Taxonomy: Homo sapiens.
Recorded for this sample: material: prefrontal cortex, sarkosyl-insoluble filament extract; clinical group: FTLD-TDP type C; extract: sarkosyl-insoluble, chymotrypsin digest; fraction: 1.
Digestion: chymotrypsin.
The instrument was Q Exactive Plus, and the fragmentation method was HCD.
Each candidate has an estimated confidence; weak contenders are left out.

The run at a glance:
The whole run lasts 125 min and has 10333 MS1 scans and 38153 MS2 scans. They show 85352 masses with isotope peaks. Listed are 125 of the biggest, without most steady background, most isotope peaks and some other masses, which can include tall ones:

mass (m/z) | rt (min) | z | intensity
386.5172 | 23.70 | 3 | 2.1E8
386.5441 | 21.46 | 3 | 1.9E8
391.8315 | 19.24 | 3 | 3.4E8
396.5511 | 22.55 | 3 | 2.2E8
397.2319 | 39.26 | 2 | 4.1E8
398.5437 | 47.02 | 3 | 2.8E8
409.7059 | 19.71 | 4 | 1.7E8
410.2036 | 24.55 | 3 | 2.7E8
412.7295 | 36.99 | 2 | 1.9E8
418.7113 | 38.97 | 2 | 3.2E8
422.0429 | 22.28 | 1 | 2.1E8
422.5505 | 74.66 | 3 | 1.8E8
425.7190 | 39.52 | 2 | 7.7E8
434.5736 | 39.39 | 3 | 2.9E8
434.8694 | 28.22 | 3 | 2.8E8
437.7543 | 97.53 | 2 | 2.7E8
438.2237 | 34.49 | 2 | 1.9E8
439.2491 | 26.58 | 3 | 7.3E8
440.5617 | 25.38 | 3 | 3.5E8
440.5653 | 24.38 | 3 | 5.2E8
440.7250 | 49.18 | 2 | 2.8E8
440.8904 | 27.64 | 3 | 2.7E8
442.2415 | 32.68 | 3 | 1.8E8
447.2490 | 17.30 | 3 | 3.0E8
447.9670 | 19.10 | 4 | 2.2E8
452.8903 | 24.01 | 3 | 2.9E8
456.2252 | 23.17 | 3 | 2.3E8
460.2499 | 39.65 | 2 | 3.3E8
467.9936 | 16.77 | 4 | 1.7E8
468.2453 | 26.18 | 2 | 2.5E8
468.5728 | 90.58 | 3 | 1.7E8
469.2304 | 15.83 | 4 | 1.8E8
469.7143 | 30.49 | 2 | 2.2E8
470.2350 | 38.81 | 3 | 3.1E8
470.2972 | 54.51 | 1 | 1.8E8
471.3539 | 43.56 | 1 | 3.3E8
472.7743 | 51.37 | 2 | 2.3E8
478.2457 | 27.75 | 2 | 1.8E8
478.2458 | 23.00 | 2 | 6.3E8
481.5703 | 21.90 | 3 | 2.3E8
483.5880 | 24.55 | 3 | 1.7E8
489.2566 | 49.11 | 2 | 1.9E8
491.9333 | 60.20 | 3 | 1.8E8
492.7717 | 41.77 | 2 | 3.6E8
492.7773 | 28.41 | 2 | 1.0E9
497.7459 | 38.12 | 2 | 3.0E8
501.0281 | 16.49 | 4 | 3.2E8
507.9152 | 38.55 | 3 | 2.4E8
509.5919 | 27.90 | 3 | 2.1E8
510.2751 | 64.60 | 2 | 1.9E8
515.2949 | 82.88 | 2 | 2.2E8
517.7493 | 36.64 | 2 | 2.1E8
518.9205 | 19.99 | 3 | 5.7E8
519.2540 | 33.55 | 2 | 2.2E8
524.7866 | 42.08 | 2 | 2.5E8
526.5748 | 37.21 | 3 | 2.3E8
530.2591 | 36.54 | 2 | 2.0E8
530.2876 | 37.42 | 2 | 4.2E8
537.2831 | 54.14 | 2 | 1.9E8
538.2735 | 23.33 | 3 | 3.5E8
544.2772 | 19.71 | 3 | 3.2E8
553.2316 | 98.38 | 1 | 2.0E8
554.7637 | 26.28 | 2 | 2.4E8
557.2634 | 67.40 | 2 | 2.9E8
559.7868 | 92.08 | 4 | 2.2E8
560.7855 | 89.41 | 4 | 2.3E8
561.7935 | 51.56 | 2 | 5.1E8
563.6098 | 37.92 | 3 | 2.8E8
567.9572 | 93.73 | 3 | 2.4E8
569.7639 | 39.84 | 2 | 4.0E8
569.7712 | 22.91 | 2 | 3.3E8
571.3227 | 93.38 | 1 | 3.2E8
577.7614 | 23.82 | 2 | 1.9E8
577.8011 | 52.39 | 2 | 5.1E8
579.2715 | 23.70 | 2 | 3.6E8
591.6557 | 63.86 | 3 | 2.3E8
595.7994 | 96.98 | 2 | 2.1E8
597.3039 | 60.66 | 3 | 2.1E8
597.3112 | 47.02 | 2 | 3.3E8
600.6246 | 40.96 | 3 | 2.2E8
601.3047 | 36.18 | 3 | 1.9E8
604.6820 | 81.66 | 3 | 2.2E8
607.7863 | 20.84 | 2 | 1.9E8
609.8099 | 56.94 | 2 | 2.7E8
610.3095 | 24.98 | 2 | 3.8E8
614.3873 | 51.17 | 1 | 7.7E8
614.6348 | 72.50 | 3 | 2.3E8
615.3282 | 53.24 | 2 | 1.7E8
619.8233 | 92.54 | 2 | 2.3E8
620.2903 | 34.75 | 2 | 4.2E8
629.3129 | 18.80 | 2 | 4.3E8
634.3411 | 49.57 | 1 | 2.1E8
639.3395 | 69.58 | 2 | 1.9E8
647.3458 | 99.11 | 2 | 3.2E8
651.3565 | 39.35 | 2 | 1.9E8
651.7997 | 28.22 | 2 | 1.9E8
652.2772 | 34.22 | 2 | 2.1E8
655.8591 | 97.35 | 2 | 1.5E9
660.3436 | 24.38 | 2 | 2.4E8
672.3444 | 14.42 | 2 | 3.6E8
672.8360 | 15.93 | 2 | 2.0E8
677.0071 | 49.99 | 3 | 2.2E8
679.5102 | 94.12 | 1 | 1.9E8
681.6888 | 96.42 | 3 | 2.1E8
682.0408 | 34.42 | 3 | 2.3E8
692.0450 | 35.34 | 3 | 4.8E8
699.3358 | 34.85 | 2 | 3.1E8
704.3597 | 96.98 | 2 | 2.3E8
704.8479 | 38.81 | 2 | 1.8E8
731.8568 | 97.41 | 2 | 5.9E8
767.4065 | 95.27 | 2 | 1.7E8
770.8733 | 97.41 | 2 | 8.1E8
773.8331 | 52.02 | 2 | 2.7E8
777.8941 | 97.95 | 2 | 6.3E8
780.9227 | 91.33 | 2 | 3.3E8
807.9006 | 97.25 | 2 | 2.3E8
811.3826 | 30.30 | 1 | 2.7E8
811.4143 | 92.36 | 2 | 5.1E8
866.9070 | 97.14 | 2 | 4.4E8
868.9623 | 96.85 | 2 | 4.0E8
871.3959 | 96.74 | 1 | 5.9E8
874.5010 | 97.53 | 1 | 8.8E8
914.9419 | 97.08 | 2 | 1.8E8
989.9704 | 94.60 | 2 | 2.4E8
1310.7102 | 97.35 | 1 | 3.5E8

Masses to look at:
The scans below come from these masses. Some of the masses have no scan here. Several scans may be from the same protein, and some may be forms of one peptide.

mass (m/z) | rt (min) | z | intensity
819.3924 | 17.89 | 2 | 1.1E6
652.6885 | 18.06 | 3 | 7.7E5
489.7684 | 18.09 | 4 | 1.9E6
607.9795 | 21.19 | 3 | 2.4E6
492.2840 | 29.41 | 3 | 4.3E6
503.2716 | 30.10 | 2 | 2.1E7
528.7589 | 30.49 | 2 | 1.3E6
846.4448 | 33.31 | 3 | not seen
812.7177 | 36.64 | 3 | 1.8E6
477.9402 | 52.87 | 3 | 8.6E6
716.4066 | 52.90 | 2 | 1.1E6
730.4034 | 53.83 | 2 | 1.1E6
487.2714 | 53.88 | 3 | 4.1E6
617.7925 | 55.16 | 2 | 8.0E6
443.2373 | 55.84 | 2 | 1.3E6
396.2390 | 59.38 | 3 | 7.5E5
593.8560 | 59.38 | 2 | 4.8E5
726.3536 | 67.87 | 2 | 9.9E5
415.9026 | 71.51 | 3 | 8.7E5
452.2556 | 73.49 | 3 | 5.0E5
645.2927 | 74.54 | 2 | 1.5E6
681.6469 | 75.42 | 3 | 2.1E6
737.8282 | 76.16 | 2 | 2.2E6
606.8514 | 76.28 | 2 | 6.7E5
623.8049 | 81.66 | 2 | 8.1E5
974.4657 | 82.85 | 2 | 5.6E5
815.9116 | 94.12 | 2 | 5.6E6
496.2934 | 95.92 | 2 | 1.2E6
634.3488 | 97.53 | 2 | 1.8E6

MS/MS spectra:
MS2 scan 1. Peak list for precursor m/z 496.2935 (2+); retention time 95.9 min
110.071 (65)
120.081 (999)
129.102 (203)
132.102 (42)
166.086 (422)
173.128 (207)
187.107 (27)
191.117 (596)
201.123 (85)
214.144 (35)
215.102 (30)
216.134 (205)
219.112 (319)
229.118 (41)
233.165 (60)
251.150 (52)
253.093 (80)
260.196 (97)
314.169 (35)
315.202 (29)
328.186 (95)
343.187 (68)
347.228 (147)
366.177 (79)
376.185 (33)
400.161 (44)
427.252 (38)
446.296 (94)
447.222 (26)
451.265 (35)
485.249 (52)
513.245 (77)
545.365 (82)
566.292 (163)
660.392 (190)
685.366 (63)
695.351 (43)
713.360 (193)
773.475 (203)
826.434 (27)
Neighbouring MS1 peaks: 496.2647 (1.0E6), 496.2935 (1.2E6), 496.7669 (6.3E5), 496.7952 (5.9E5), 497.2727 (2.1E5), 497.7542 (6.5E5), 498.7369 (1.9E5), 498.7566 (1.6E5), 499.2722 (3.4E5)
Peptide: AFLDVVSKL
Est. probability: 0.99
Assignments: imm F 120.081 | y1 132.102 | int. VS 187.107 | a2 191.117 | int. LD-CO 201.123 | int. DV 215.102 | int. SK 216.134 | b2 219.112 | int. LD 229.118 | y2 260.196 | int. DVV 314.169 | int. VSK 315.202 | int. LDV 328.186 | y3 347.228 | int. FLD 376.185 | int. LDVV 427.252 | y4 446.296 | b4 447.222 | y5 545.365 | y6 660.392 | y7 773.475

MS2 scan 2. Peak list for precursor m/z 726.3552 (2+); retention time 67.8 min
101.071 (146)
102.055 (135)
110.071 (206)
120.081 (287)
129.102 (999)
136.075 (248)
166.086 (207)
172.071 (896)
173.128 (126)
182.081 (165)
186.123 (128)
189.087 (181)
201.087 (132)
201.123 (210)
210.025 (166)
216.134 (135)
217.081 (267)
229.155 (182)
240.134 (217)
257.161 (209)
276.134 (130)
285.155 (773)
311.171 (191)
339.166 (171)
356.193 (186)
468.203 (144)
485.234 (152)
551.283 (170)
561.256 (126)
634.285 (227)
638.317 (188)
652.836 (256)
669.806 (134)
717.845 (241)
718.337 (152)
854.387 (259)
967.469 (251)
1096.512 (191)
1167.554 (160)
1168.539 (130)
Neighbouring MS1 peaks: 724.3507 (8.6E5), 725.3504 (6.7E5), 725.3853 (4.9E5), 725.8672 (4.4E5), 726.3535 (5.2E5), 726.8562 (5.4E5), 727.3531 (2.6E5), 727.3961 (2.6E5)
Peptide: GNLAELESSKEQF
Est. probability: 0.99
Assignments: imm Q 101.071 | imm E 102.055 | imm F 120.081 | y1 166.086 | b2 172.071 | int. ES-CO 189.087 | int. AE 201.087 | int. SK 216.134 | int. ES 217.081 | a3 257.161 | y2-H2O 276.134 | b3 285.155 | b4-NH3 339.166 | b4 356.193 | b5 485.234 | y4 551.283 | y5 638.317 | precursor-NH3²⁺ 717.845 | y7 854.387 | y8 967.469 | y9 1096.512 | y10 1167.554

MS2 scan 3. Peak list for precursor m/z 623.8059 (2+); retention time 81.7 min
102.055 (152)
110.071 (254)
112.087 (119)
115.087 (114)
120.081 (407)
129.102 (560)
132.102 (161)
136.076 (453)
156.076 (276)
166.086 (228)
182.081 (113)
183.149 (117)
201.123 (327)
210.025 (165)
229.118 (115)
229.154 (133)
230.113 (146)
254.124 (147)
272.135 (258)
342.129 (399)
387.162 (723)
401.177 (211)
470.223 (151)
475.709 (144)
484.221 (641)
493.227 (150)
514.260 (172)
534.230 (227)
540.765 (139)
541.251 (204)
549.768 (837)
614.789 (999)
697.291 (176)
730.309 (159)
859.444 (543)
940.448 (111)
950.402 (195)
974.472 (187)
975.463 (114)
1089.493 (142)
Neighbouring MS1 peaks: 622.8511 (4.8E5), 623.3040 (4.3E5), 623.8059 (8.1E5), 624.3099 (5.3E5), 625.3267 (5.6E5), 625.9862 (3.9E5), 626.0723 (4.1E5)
Peptide: RDDFYNRLF selected as M+1
Est. probability: 0.99
Assignments: imm R-NH3 112.087 | imm F 120.081 | imm Y 136.076 | y1 166.086 | b2-H2O 254.124 | b2 272.135 | b3 387.162 | b7-NH3²⁺ 475.709 | b7²⁺ 484.221 | b4 534.230 | b8²⁺ 540.765 | precursor-NH3²⁺ 614.789 | b5 697.291 | y6 859.444 | b7-NH3 950.402 | y7 974.472 | y8 1089.493

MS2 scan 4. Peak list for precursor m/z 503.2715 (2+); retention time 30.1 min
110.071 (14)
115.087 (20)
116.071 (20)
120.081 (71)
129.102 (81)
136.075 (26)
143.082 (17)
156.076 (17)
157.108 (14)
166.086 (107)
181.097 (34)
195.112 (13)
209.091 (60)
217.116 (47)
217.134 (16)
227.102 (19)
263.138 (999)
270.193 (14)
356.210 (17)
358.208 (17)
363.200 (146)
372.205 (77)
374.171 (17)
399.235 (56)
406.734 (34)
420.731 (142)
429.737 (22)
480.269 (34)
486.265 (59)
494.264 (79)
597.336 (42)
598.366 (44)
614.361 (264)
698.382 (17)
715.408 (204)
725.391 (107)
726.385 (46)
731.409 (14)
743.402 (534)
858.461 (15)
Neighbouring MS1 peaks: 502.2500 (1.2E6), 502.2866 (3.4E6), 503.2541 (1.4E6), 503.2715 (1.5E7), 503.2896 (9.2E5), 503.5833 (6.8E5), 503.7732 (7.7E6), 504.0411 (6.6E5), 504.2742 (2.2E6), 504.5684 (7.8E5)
Peptide: RLESKEPF
Est. probability: 0.99
Assignments: imm F 120.081 | y1 166.086 | int. EP-H2O 209.091 | int. EP 227.102 | y2 263.138 | b2 270.193 | b6-H2O²⁺ 363.200 | b6²⁺ 372.205 | y3-H2O 374.171 | b3 399.235 | b7²⁺ 420.731 | b4 486.265 | precursor-H2O²⁺ 494.264 | b5-NH3 597.336 | b5 614.361 | a6 715.408 | b6-H2O 725.391 | b6 743.402

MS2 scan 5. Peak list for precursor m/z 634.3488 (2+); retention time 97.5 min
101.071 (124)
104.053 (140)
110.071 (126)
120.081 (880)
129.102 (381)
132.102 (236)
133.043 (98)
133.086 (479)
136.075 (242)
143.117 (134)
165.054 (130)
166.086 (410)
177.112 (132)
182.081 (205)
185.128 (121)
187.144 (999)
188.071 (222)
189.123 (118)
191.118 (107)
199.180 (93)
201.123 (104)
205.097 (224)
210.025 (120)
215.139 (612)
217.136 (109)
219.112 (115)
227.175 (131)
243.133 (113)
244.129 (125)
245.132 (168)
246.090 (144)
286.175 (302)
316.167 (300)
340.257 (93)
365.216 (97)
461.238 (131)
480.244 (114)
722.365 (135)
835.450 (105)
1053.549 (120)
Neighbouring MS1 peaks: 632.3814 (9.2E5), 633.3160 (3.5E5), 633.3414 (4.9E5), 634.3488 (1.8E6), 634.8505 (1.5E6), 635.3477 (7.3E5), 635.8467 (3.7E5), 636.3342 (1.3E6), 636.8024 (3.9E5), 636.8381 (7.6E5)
Peptide: TLAFLEIDKAF
Est. probability: 0.99
Assignments: imm F 120.081 | y1 166.086 | int. LA 185.128 | a2 187.144 | b2 215.139 | y2-H2O 219.112 | int. LE 243.133 | int. DK 244.129 | b3 286.175 | y3 365.216 | int. AFLE 461.238 | y4 480.244 | y6 722.365 | y7 835.450 | y9 1053.549

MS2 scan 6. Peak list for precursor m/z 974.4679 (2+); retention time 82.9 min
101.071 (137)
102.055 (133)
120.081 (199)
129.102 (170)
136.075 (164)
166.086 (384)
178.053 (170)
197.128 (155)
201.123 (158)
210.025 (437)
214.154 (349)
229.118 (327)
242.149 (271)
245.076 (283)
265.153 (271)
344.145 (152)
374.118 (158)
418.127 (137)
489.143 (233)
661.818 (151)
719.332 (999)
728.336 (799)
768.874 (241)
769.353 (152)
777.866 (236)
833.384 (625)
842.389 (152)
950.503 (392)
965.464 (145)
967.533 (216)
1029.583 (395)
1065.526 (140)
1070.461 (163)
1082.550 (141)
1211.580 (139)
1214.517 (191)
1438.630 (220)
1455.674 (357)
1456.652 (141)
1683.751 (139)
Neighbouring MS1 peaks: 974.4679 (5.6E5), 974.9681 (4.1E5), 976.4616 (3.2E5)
Peptide: QLGSPRATGVDEEDVEVF
Est. probability: 0.90
Assignments: a1 101.071 | imm E 102.055 | imm F 120.081 | y1 166.086 | int. VE-CO 201.123 | a2 214.154 | int. VE 229.118 | b2 242.149 | int. DE 245.076 | y2 265.153 | int. VDE 344.145 | int. DEE 374.118 | int. DEED 489.143 | b13-H2O²⁺ 661.818 | y6-H2O 719.332 | b14²⁺ 728.336 | b15-H2O²⁺ 768.874 | b15-NH3²⁺ 769.353 | b15²⁺ 777.866 | b16-H2O²⁺ 833.384 | b16²⁺ 842.389 | b10-NH3 950.503 | precursor-H2O²⁺ 965.464 | b10 967.533 | b11-NH3 1065.526 | b11 1082.550 | b12 1211.580 | b14-NH3 1438.630 | b14 1455.674 | b16 1683.751

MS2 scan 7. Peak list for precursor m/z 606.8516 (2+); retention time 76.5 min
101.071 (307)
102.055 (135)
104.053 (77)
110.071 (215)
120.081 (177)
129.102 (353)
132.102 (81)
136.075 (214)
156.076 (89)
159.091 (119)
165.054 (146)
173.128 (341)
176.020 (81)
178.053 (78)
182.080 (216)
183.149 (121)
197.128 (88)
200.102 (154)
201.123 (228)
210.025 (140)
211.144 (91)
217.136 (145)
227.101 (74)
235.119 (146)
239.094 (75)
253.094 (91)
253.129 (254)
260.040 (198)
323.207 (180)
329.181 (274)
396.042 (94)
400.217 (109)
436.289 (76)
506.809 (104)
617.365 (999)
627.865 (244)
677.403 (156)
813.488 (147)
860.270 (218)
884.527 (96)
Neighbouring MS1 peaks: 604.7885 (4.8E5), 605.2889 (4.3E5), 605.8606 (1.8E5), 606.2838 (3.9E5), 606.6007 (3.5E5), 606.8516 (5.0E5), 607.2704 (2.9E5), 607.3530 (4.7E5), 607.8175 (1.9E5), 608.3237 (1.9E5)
Peptide: SLQAPVPPKIY
Est. probability: 0.99
Assignments: imm Q 101.071 | imm Y 136.075 | a2 173.128 | y1 182.080 | b2 201.123 | int. PPK 323.207 | b3 329.181 | b4 400.217 | int. PPKI 436.289 | y5 617.365 | y7 813.488 | y8 884.527

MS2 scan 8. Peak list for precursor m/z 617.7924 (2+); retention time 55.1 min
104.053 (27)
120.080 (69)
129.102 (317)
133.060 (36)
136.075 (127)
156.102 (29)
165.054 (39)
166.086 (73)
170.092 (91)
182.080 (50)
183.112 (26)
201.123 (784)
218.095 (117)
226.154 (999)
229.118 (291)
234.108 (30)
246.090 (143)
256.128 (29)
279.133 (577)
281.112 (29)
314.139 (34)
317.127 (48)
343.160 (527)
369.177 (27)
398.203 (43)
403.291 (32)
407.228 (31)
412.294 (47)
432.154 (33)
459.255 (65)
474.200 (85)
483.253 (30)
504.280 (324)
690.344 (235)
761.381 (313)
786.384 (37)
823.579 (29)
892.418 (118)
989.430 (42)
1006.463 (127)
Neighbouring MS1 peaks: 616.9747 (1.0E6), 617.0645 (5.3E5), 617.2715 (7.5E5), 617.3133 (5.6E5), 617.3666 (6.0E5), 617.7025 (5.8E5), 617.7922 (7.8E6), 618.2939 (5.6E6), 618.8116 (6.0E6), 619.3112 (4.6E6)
Peptide: DINMAGEPKPY
Est. probability: 0.99
Assignments: imm M 104.053 | imm Y 136.075 | y1 182.080 | a2 201.123 | int. NM-CO 218.095 | int. PK 226.154 | b2 229.118 | int. NM 246.090 | y2 279.133 | int. NMA 317.127 | b3 343.160 | y3 407.228 | b4 474.200 | y4 504.280 | y6 690.344 | y7 761.381 | y8 892.418 | y9-NH3 989.430 | y9 1006.463

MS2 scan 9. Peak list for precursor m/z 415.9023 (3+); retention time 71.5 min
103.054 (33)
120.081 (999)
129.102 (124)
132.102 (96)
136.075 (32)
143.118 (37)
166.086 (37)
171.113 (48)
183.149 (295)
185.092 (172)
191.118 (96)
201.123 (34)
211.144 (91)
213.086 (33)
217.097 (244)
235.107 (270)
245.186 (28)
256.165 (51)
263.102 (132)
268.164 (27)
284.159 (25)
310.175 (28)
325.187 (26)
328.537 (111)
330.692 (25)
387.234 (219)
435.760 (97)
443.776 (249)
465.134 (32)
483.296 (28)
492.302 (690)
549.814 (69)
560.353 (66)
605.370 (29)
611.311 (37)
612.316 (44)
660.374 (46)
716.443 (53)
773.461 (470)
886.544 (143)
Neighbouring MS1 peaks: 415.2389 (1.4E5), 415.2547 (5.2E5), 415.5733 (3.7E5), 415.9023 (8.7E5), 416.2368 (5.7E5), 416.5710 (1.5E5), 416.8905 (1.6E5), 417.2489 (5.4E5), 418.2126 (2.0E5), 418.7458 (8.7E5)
Peptide: FDPLGGVKRGSL
Est. probability: 0.99
Assignments: imm F 120.081 | y1 132.102 | int. LG-CO 143.118 | int. LG 171.113 | int. PL-CO 183.149 | int. DP-CO 185.092 | y2-H2O 201.123 | int. PL 211.144 | int. DP 213.086 | a2 235.107 | b2 263.102 | int. PLG 268.164 | int. PLGG 325.187 | y10³⁺ 328.537 | y8²⁺ 387.234 | y9²⁺ 443.776 | y10-H2O²⁺ 483.296 | y10²⁺ 492.302 | y11²⁺ 549.814 | y5 560.353 | y7 716.443 | y8 773.461 | y9 886.544

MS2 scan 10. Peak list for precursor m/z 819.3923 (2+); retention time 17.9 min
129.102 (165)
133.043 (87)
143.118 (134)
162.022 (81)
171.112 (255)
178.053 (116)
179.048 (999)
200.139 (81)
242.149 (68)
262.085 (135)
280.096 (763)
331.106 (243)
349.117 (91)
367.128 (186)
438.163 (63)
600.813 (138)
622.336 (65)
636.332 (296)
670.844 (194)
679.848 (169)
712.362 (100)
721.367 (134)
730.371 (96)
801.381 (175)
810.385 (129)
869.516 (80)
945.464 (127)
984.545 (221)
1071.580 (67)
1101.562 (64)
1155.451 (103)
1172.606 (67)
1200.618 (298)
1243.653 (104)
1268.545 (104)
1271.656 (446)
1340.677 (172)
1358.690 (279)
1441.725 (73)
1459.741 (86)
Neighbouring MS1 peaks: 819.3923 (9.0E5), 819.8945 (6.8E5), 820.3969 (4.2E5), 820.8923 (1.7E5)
Peptide: VAAKIRTEDSEASTC(+57.02)
Est. probability: 0.99
Assignments: imm C(cam) 133.043 | a2 143.118 | b2 171.112 | y1 179.048 | int. AK 200.139 | b3 242.149 | y2-H2O 262.085 | y2 280.096 | y3-H2O 349.117 | y3 367.128 | y4 438.163 | b11²⁺ 600.813 | b12²⁺ 636.332 | b13-H2O²⁺ 670.844 | b13²⁺ 679.848 | b14-H2O²⁺ 721.367 | b14²⁺ 730.371 | precursor-H2O²⁺ 810.385 | b8 869.516 | b9 984.545 | b10 1071.580 | y10 1155.451 | b11 1200.618 | a12 1243.653 | y11 1268.545 | b12 1271.656 | b13-H2O 1340.677 | b13 1358.690 | b14-H2O 1441.725 | b14 1459.741

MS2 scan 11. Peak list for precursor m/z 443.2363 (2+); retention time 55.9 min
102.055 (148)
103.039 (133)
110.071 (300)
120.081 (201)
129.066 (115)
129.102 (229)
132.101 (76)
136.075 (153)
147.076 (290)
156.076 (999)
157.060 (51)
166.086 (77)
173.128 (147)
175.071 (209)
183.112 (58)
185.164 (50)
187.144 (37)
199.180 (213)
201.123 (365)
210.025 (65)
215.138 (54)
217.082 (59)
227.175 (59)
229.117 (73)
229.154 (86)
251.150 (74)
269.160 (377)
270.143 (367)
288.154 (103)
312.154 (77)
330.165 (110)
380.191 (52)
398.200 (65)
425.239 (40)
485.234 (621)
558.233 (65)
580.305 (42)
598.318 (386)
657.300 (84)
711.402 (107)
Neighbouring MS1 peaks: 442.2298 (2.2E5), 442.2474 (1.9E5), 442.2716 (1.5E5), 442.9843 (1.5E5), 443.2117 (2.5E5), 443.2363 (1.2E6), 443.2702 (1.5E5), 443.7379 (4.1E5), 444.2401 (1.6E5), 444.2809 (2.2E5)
Peptide: SSLISEIH
Est. probability: 0.98
Assignments: imm E 102.055 | imm H 110.071 | a2 147.076 | y1 156.076 | b2-H2O 157.060 | int. SL-CO 173.128 | b2 175.071 | int. SL-H2O 183.112 | int. LI-CO 199.180 | int. SL 201.123 | int. SE 217.082 | int. LI 227.175 | y2-H2O 251.150 | y2 269.160 | b3-H2O 270.143 | b3 288.154 | int. ISE-H2O 312.154 | int. ISE 330.165 | y3-H2O 380.191 | y3 398.200 | y4 485.234 | y5-H2O 580.305 | y5 598.318 | y6 711.402

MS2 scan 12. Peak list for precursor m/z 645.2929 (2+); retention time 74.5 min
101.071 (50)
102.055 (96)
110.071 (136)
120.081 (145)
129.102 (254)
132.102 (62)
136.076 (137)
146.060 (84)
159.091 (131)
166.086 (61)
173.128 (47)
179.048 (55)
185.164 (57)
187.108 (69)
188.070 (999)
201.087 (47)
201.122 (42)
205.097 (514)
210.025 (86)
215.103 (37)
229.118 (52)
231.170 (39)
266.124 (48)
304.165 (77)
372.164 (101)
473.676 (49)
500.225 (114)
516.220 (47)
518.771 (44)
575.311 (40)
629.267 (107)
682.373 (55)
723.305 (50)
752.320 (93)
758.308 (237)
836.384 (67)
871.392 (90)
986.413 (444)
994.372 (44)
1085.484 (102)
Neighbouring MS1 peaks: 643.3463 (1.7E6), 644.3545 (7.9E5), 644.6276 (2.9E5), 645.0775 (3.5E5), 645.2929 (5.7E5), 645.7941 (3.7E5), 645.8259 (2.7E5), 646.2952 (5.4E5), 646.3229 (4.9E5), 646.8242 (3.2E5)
Peptide: AYHQEEIDVW
Est. probability: 0.99
Assignments: imm Q 101.071 | imm E 102.055 | imm H 110.071 | imm Y 136.076 | imm W 159.091 | int. DV-CO 187.108 | int. ID-CO 201.122 | y1 205.097 | int. DV 215.103 | int. ID 229.118 | int. HQ 266.124 | y2 304.165 | b3 372.164 | b4 500.225 | b5 629.267 | b6 758.308 | b7 871.392 | b8 986.413 | b9 1085.484

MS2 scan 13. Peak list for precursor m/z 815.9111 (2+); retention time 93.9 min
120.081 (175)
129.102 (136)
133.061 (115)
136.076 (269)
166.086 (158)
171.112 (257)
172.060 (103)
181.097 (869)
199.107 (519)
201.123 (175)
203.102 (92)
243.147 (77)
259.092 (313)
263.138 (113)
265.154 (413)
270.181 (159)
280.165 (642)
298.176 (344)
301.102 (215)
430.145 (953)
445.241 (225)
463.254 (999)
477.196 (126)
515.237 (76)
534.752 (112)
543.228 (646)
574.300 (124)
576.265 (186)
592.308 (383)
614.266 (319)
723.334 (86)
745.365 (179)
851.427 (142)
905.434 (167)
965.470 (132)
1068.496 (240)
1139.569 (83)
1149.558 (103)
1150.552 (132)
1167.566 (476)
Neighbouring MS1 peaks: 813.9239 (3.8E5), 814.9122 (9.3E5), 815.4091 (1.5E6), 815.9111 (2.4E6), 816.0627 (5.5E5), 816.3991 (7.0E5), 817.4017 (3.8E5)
Peptide: none found

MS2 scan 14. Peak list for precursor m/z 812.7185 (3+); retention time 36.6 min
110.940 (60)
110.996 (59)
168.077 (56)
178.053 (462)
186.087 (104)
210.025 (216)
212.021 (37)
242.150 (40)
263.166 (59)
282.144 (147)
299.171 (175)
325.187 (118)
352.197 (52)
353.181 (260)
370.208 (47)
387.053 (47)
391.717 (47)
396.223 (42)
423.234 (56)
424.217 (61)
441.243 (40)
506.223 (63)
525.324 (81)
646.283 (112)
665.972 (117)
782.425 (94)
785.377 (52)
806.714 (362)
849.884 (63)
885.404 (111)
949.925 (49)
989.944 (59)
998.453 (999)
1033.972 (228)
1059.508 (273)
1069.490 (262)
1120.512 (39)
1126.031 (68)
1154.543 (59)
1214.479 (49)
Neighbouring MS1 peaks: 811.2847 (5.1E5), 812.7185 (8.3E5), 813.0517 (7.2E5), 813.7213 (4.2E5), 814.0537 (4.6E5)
Peptide: QGLAAPEAGTQEEQEDQEPRPR
Est. probability: 0.90
Assignments: b2-H2O 168.077 | b2 186.087 | int. GLA 242.150 | y4²⁺ 263.166 | b3-NH3 282.144 | b3 299.171 | b4-H2O 352.197 | b4-NH3 353.181 | b4 370.208 | y6²⁺ 391.717 | b5-H2O 423.234 | b5-NH3 424.217 | b5 441.243 | y4 525.324 | y6 782.425 | precursor-H2O³⁺ 806.714 | y14²⁺ 849.884 | y15²⁺ 885.404 | y16²⁺ 949.925 | y17-NH3²⁺ 989.944 | y17²⁺ 998.453 | y18²⁺ 1033.972 | y19²⁺ 1069.490 | y20²⁺ 1126.031 | y9 1154.543

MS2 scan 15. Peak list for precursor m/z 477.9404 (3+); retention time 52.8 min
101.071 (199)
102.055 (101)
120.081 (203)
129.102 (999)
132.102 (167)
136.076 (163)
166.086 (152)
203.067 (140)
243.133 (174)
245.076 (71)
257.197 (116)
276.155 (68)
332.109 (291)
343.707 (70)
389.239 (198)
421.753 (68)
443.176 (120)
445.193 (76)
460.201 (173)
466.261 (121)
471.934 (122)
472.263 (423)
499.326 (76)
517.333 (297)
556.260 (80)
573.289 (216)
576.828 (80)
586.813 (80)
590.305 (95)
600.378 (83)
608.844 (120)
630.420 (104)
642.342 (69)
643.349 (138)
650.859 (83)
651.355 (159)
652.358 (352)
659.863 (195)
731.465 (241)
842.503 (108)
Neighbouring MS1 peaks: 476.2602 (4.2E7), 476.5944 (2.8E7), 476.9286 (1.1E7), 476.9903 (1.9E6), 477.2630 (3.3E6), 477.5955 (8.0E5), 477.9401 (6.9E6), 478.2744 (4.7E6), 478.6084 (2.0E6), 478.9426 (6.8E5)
Peptide: KSDELQTIKKEL
Est. probability: 0.99
Assignments: imm Q 101.071 | imm E 102.055 | y1 132.102 | b3²⁺ 166.086 | int. SD 203.067 | y2-H2O 243.133 | int. DE 245.076 | int. KK 257.197 | int. SDE 332.109 | y3 389.239 | y7-NH3²⁺ 421.753 | b4-NH3 443.176 | int. SDEL 445.193 | b4 460.201 | precursor-H2O³⁺ 471.934 | precursor-NH3³⁺ 472.263 | y4-H2O 499.326 | y4 517.333 | b5-NH3 556.260 | b5 573.289 | y10²⁺ 608.844 | y5 630.420 | b11-NH3²⁺ 642.342 | y11-H2O²⁺ 643.349 | b11²⁺ 650.859 | y11²⁺ 652.358 | y6 731.465 | y7-NH3 842.503

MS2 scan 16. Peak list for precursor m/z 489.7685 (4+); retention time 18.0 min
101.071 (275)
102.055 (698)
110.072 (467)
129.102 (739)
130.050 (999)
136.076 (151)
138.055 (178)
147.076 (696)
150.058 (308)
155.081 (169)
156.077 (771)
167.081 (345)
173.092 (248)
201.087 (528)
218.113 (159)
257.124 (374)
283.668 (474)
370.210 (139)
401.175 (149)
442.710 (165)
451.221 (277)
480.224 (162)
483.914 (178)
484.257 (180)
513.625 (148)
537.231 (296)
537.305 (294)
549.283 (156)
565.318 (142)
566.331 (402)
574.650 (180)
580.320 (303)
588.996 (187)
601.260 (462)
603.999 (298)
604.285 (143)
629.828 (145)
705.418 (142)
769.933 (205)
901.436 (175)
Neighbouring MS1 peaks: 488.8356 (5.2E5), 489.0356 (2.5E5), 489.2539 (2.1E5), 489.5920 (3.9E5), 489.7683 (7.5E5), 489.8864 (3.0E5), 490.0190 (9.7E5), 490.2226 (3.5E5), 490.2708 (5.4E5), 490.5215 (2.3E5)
Peptide: GRLEKIEKQQKAEAEAQ
Est. probability: 0.90
Assignments: imm Q 101.071 | imm E 102.055 | y1-NH3 130.050 | y1 147.076 | y2-NH3 201.087 | y2 218.113 | b13³⁺ 513.625 | b14³⁺ 537.305 | b15³⁺ 580.320 | b16³⁺ 603.999 | b12²⁺ 705.418 | b13²⁺ 769.933

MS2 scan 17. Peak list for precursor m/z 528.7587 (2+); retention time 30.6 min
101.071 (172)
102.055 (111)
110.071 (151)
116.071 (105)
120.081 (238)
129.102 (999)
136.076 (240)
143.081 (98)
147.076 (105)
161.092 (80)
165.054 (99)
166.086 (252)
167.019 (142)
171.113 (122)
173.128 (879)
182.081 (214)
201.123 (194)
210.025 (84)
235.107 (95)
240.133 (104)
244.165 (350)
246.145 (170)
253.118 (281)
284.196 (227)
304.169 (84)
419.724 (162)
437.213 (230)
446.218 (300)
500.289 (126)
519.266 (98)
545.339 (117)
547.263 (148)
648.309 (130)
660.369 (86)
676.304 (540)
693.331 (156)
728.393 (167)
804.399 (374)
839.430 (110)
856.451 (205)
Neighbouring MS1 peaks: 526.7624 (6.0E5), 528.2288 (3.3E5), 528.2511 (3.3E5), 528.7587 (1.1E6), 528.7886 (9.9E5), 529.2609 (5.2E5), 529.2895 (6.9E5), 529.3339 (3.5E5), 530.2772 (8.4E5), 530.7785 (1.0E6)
Peptide: RENFEKSF
Est. probability: 0.98
Assignments: imm E 102.055 | imm F 120.081 | y1 166.086 | y2-H2O 235.107 | y2 253.118 | b7-H2O²⁺ 437.213 | b7²⁺ 446.218 | a4 519.266 | b4 547.263 | a5 648.309 | b5 676.304 | b6 804.399

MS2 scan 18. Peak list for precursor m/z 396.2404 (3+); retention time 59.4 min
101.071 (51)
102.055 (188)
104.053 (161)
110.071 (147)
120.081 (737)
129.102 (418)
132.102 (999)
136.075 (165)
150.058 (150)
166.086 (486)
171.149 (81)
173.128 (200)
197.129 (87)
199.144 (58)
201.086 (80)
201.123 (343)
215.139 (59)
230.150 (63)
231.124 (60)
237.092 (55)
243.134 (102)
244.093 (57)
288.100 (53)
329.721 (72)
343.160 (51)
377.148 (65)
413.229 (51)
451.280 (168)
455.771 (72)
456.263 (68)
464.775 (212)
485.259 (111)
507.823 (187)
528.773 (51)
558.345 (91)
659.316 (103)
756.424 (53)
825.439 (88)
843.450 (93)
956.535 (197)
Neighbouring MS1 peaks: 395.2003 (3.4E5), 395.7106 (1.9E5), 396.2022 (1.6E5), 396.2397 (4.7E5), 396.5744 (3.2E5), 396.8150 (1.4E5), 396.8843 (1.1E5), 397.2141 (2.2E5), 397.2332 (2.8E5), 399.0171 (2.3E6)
Peptide: KKQLEESLVL
Est. probability: 0.99
Assignments: imm Q 101.071 | imm E 102.055 | b2²⁺ 129.102 | y1 132.102 | b7-H2O²⁺ 413.229 | b6 756.424 | b7-H2O 825.439 | b7 843.450 | b8 956.535

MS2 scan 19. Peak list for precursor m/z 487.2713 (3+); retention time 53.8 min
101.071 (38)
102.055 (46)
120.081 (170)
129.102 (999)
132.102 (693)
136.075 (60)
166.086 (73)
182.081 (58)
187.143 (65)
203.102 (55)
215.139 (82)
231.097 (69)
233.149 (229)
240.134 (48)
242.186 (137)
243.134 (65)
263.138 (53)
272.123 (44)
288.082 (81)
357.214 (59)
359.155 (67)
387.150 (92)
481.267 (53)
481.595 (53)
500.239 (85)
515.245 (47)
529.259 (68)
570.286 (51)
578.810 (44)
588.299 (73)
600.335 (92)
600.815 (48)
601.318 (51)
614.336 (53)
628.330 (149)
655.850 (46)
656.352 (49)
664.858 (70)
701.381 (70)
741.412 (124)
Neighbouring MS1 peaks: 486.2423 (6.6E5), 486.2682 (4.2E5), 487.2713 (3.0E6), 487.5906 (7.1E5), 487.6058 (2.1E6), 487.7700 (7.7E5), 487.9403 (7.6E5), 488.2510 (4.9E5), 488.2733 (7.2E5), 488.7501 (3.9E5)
Peptide: LKDGDVIKTEGATL
Est. probability: 0.98
Assignments: imm E 102.055 | y1 132.102 | int. TE-CO 203.102 | y2-H2O 215.139 | int. TE 231.097 | y2 233.149 | b2 242.186 | int. GDV 272.123 | int. DGD 288.082 | b3 357.214 | int. TEGA 359.155 | int. DGDV 387.150 | precursor-H2O³⁺ 481.267 | precursor-NH3³⁺ 481.595 | b5 529.259 | b11²⁺ 578.810 | a6 600.335 | y12-H2O²⁺ 600.815 | y12-H2O²⁺ isotope 601.318 | b12²⁺ 614.336 | b6 628.330 | b13-H2O²⁺ 655.850 | b13-NH3²⁺ 656.352 | b13²⁺ 664.858 | y7-H2O 701.381 | b7 741.412

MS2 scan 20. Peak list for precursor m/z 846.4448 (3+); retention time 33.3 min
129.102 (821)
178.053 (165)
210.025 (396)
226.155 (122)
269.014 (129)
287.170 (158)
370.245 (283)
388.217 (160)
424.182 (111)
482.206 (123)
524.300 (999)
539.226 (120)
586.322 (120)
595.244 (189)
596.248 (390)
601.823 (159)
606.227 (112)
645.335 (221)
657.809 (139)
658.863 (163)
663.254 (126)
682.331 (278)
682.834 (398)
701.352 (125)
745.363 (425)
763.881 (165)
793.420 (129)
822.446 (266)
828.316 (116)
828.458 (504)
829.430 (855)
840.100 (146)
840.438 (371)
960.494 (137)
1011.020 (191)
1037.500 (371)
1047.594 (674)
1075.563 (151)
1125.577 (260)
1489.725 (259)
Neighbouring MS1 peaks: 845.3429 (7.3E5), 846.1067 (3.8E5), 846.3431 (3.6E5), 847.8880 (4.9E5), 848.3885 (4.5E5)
Peptide: TGKTQTSNVTNKNDPKSINSRVF selected as M+1
Est. probability: 0.90
Assignments: b3 287.170 | b4 388.217 | y9²⁺ 524.300 | b14²⁺ 745.363 | y21³⁺ 793.420 | y7 822.446 | precursor-H2O³⁺ 840.100 | precursor-NH3³⁺ 840.438 | y17²⁺ 960.494 | y18²⁺ 1011.020 | y9 1047.594 | y20²⁺ 1125.577 | b14 1489.725

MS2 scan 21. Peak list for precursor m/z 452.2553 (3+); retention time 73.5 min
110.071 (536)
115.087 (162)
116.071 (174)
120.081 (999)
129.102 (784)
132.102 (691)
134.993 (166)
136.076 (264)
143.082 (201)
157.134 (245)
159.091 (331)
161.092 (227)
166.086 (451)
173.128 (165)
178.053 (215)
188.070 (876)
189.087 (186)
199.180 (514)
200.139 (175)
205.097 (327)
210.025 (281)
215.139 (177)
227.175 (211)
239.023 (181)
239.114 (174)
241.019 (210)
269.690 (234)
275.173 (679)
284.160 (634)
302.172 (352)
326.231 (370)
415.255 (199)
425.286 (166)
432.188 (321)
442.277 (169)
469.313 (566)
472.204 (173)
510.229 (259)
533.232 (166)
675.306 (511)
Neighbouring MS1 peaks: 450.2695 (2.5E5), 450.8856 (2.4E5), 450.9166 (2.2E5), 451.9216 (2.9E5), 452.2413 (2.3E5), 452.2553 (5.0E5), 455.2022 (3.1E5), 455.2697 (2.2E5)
Peptide: LIKNPLAATHEF selected as M+1
Est. probability: 0.99
Assignments: imm H 110.071 | imm F 120.081 | y1 166.086 | a2 199.180 | b2 227.175 | b5-NH3²⁺ 275.173 | y3 432.188 | b4 469.313 | y4 533.232 | y6 675.306

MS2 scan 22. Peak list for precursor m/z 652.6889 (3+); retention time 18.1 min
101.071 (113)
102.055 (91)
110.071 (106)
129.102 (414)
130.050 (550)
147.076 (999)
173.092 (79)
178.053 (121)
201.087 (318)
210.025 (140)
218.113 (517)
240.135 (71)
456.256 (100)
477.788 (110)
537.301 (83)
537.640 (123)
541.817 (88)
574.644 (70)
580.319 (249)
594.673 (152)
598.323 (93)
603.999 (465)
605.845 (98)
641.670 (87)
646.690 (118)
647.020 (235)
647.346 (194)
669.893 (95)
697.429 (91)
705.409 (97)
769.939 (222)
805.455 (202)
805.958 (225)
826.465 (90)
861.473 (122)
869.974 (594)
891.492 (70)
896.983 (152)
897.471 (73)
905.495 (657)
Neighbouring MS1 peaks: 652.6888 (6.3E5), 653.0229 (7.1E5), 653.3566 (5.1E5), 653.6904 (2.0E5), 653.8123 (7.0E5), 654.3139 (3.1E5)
Same neutral mass as scan 16, in a different charge state and at about the same time. Recurring here: that scan's b12²⁺, b13²⁺, y1 and y2.
Peptide: GRLEKIEKQQKAEAEAQ
Est. probability: 0.99
Assignments: imm Q 101.071 | imm E 102.055 | y1-NH3 130.050 | y1 147.076 | y2-NH3 201.087 | y2 218.113 | b4 456.256 | b8²⁺ 477.788 | b9²⁺ 541.817 | b10²⁺ 605.845 | precursor-H2O³⁺ 646.690 | precursor-NH3³⁺ 647.020 | b11²⁺ 669.893 | b6 697.429 | b12²⁺ 705.409 | b13²⁺ 769.939 | b14²⁺ 805.455 | b14²⁺ isotope 805.958 | b7 826.465 | b15-NH3²⁺ 861.473 | b15²⁺ 869.974 | b16-NH3²⁺ 896.983 | b16²⁺ 905.495

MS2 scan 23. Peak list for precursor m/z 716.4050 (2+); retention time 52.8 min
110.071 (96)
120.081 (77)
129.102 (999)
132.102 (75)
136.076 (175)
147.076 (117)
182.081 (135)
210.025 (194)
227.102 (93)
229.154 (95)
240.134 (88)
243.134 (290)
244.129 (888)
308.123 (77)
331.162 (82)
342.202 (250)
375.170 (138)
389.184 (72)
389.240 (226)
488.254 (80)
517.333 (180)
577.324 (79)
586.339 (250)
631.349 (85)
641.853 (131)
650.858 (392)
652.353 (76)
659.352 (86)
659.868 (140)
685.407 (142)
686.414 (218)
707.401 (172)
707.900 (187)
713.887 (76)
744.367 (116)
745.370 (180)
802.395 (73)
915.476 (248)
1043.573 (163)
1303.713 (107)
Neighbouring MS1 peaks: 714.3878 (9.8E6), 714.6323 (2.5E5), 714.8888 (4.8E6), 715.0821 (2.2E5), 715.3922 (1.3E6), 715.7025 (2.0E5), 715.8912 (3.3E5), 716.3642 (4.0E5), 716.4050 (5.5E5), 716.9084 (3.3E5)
The same neutral mass as scan 15, in a different charge state and at about the same time. Recurring here: that scan's b11²⁺, y1, y3, y4 and y11²⁺.
Peptide: KSDELQTIKKEL
Est. probability: 0.98
Assignments: y1 132.102 | y2-H2O 243.134 | b3 331.162 | y3 389.240 | y4 517.333 | b10²⁺ 586.339 | b11-H2O²⁺ 641.853 | b11²⁺ 650.858 | y11²⁺ 652.353 | precursor-H2O²⁺ 707.401 | precursor-NH3²⁺ 707.900 | b7 802.395 | b8 915.476 | b9 1043.573 | y11 1303.713

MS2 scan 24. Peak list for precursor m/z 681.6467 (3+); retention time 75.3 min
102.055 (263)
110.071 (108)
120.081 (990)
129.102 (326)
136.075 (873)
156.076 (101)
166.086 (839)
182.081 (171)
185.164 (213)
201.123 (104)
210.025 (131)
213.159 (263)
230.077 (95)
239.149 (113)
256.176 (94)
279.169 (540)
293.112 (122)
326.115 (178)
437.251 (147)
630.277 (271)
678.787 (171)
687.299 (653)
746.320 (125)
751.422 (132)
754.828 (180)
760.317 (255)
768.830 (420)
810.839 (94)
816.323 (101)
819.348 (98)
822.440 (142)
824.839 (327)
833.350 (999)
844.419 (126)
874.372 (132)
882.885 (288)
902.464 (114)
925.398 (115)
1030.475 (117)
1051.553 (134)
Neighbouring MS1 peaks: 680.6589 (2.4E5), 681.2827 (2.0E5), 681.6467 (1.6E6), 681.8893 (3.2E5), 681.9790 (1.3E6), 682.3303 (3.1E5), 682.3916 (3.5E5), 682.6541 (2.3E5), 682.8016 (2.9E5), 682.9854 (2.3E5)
Peptide: VRSKDEEADNDNYEVLF
Est. probability: 0.99
Assignments: imm E 102.055 | b2-NH3²⁺ 120.081 | imm Y 136.075 | y1 166.086 | int. VL-CO 185.164 | int. VL 213.159 | int. DN 230.077 | b2-NH3 239.149 | b2 256.176 | y2 279.169 | int. YE 293.112 | b11²⁺ 630.277 | b12-NH3²⁺ 678.787 | b12²⁺ 687.299 | b13-NH3²⁺ 760.317 | b13²⁺ 768.830 | b14-NH3²⁺ 824.839 | b14²⁺ 833.350 | b7 844.419 | b15-NH3²⁺ 874.372 | b15²⁺ 882.885 | b9 1030.475

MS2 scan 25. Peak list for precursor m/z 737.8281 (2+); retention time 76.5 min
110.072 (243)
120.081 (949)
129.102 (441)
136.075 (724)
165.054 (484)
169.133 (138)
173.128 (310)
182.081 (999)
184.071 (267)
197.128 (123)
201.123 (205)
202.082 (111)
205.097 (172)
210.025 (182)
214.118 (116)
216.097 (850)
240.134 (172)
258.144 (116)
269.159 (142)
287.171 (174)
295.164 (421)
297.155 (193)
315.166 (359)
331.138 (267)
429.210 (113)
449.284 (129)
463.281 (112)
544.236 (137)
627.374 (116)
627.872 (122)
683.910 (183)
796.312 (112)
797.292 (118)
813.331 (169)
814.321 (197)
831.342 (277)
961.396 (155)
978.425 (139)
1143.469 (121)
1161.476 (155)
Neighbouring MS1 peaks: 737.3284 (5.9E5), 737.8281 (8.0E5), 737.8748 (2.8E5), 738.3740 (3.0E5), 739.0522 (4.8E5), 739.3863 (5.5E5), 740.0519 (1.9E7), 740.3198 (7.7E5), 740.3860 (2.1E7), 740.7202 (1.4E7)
Peptide: unidentified

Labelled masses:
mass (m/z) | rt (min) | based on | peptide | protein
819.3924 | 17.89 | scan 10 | VAAKIRTEDSEASTC(+57.02) | PREPL
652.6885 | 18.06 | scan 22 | GRLEKIEKQQKAEAEAQ | RALYL
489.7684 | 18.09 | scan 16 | GRLEKIEKQQKAEAEAQ | RALYL
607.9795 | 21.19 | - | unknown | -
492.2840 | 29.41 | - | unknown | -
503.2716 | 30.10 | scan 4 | RLESKEPF | RALYL
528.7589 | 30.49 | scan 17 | RENFEKSF | LACTB2
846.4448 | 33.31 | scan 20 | TGKTQTSNVTNKNDPKSINSRVF selected as M+1 | RALYL
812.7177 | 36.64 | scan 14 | QGLAAPEAGTQEEQEDQEPRPR | ENGASE
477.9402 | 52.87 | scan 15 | KSDELQTIKKEL | RALYL
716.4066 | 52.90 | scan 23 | KSDELQTIKKEL | RALYL
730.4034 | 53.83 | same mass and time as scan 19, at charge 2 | LKDGDVIKTEGATL | LACTB2
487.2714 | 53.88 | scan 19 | LKDGDVIKTEGATL | LACTB2
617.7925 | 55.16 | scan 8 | DINMAGEPKPY | RALYL
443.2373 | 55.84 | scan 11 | SSLISEIH | FASTKD5
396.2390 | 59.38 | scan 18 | KKQLEESLVL | RALYL
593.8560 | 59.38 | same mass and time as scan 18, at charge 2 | KKQLEESLVL | RALYL
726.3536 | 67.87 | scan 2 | GNLAELESSKEQF | RAP1GDS1
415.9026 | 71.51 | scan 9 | FDPLGGVKRGSL | ZC3H7B
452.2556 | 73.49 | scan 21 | LIKNPLAATHEF selected as M+1 | ZC3H7B
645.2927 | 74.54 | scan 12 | AYHQEEIDVW | ZC3H7B
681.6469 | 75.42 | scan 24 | VRSKDEEADNDNYEVLF | PREPL
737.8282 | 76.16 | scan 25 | unknown | -
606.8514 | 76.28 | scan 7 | SLQAPVPPKIY | ENGASE
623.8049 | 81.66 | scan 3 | RDDFYNRLF selected as M+1 | RALYL
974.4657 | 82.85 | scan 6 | QLGSPRATGVDEEDVEVF | FASTKD5
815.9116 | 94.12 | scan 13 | unknown | -
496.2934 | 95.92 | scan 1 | AFLDVVSKL | RAP1GDS1
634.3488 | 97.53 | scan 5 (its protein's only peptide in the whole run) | TLAFLEIDKAF | PPM1K (rests on one peptide)

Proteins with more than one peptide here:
- Scans 1 and 2: 2 peptides of Rap1 GTPase-GDP dissociation stimulator 1 (RAP1GDS1, P52306). These scans cover residues 207-219 and 576-584 of its 607 residues.
- Scans 3, 4, 8, 15, 16, 18, 20, 22 and 23: 7 peptides of RNA-binding Raly-like protein (RALYL, Q86SE5). These scans cover residues 2-24, 86-96, 111-118, 132-140, 192-203 and 215-241 of its 291 residues.
- Scans 6 and 11: 2 peptides of FAST kinase domain-containing protein 5, mitochondrial (FASTKD5, Q7L8L6). These scans cover residues 92-109 and 452-459 of its 764 residues.
- Scans 7 and 14: 2 peptides of Cytosolic endo-beta-N-acetylglucosaminidase (ENGASE, Q8NFI3). These scans cover residues 21-42 and 484-494 of its 743 residues.
- Scans 9, 12 and 21: 3 peptides of Zinc finger CCCH domain-containing protein 7B (ZC3H7B, Q9UGR2). These scans cover residues 410-421, 503-512 and 526-537 of its 977 residues.
- Scans 10 and 24: 2 peptides of Prolyl endopeptidase-like (PREPL, Q4J6C6). These scans cover residues 130-146 and 170-184 of its 727 residues.
- Scans 17 and 19: 2 peptides of Endoribonuclease LACTB2 (LACTB2, Q53H82). These scans cover residues 124-137 and 229-236 of its 288 residues.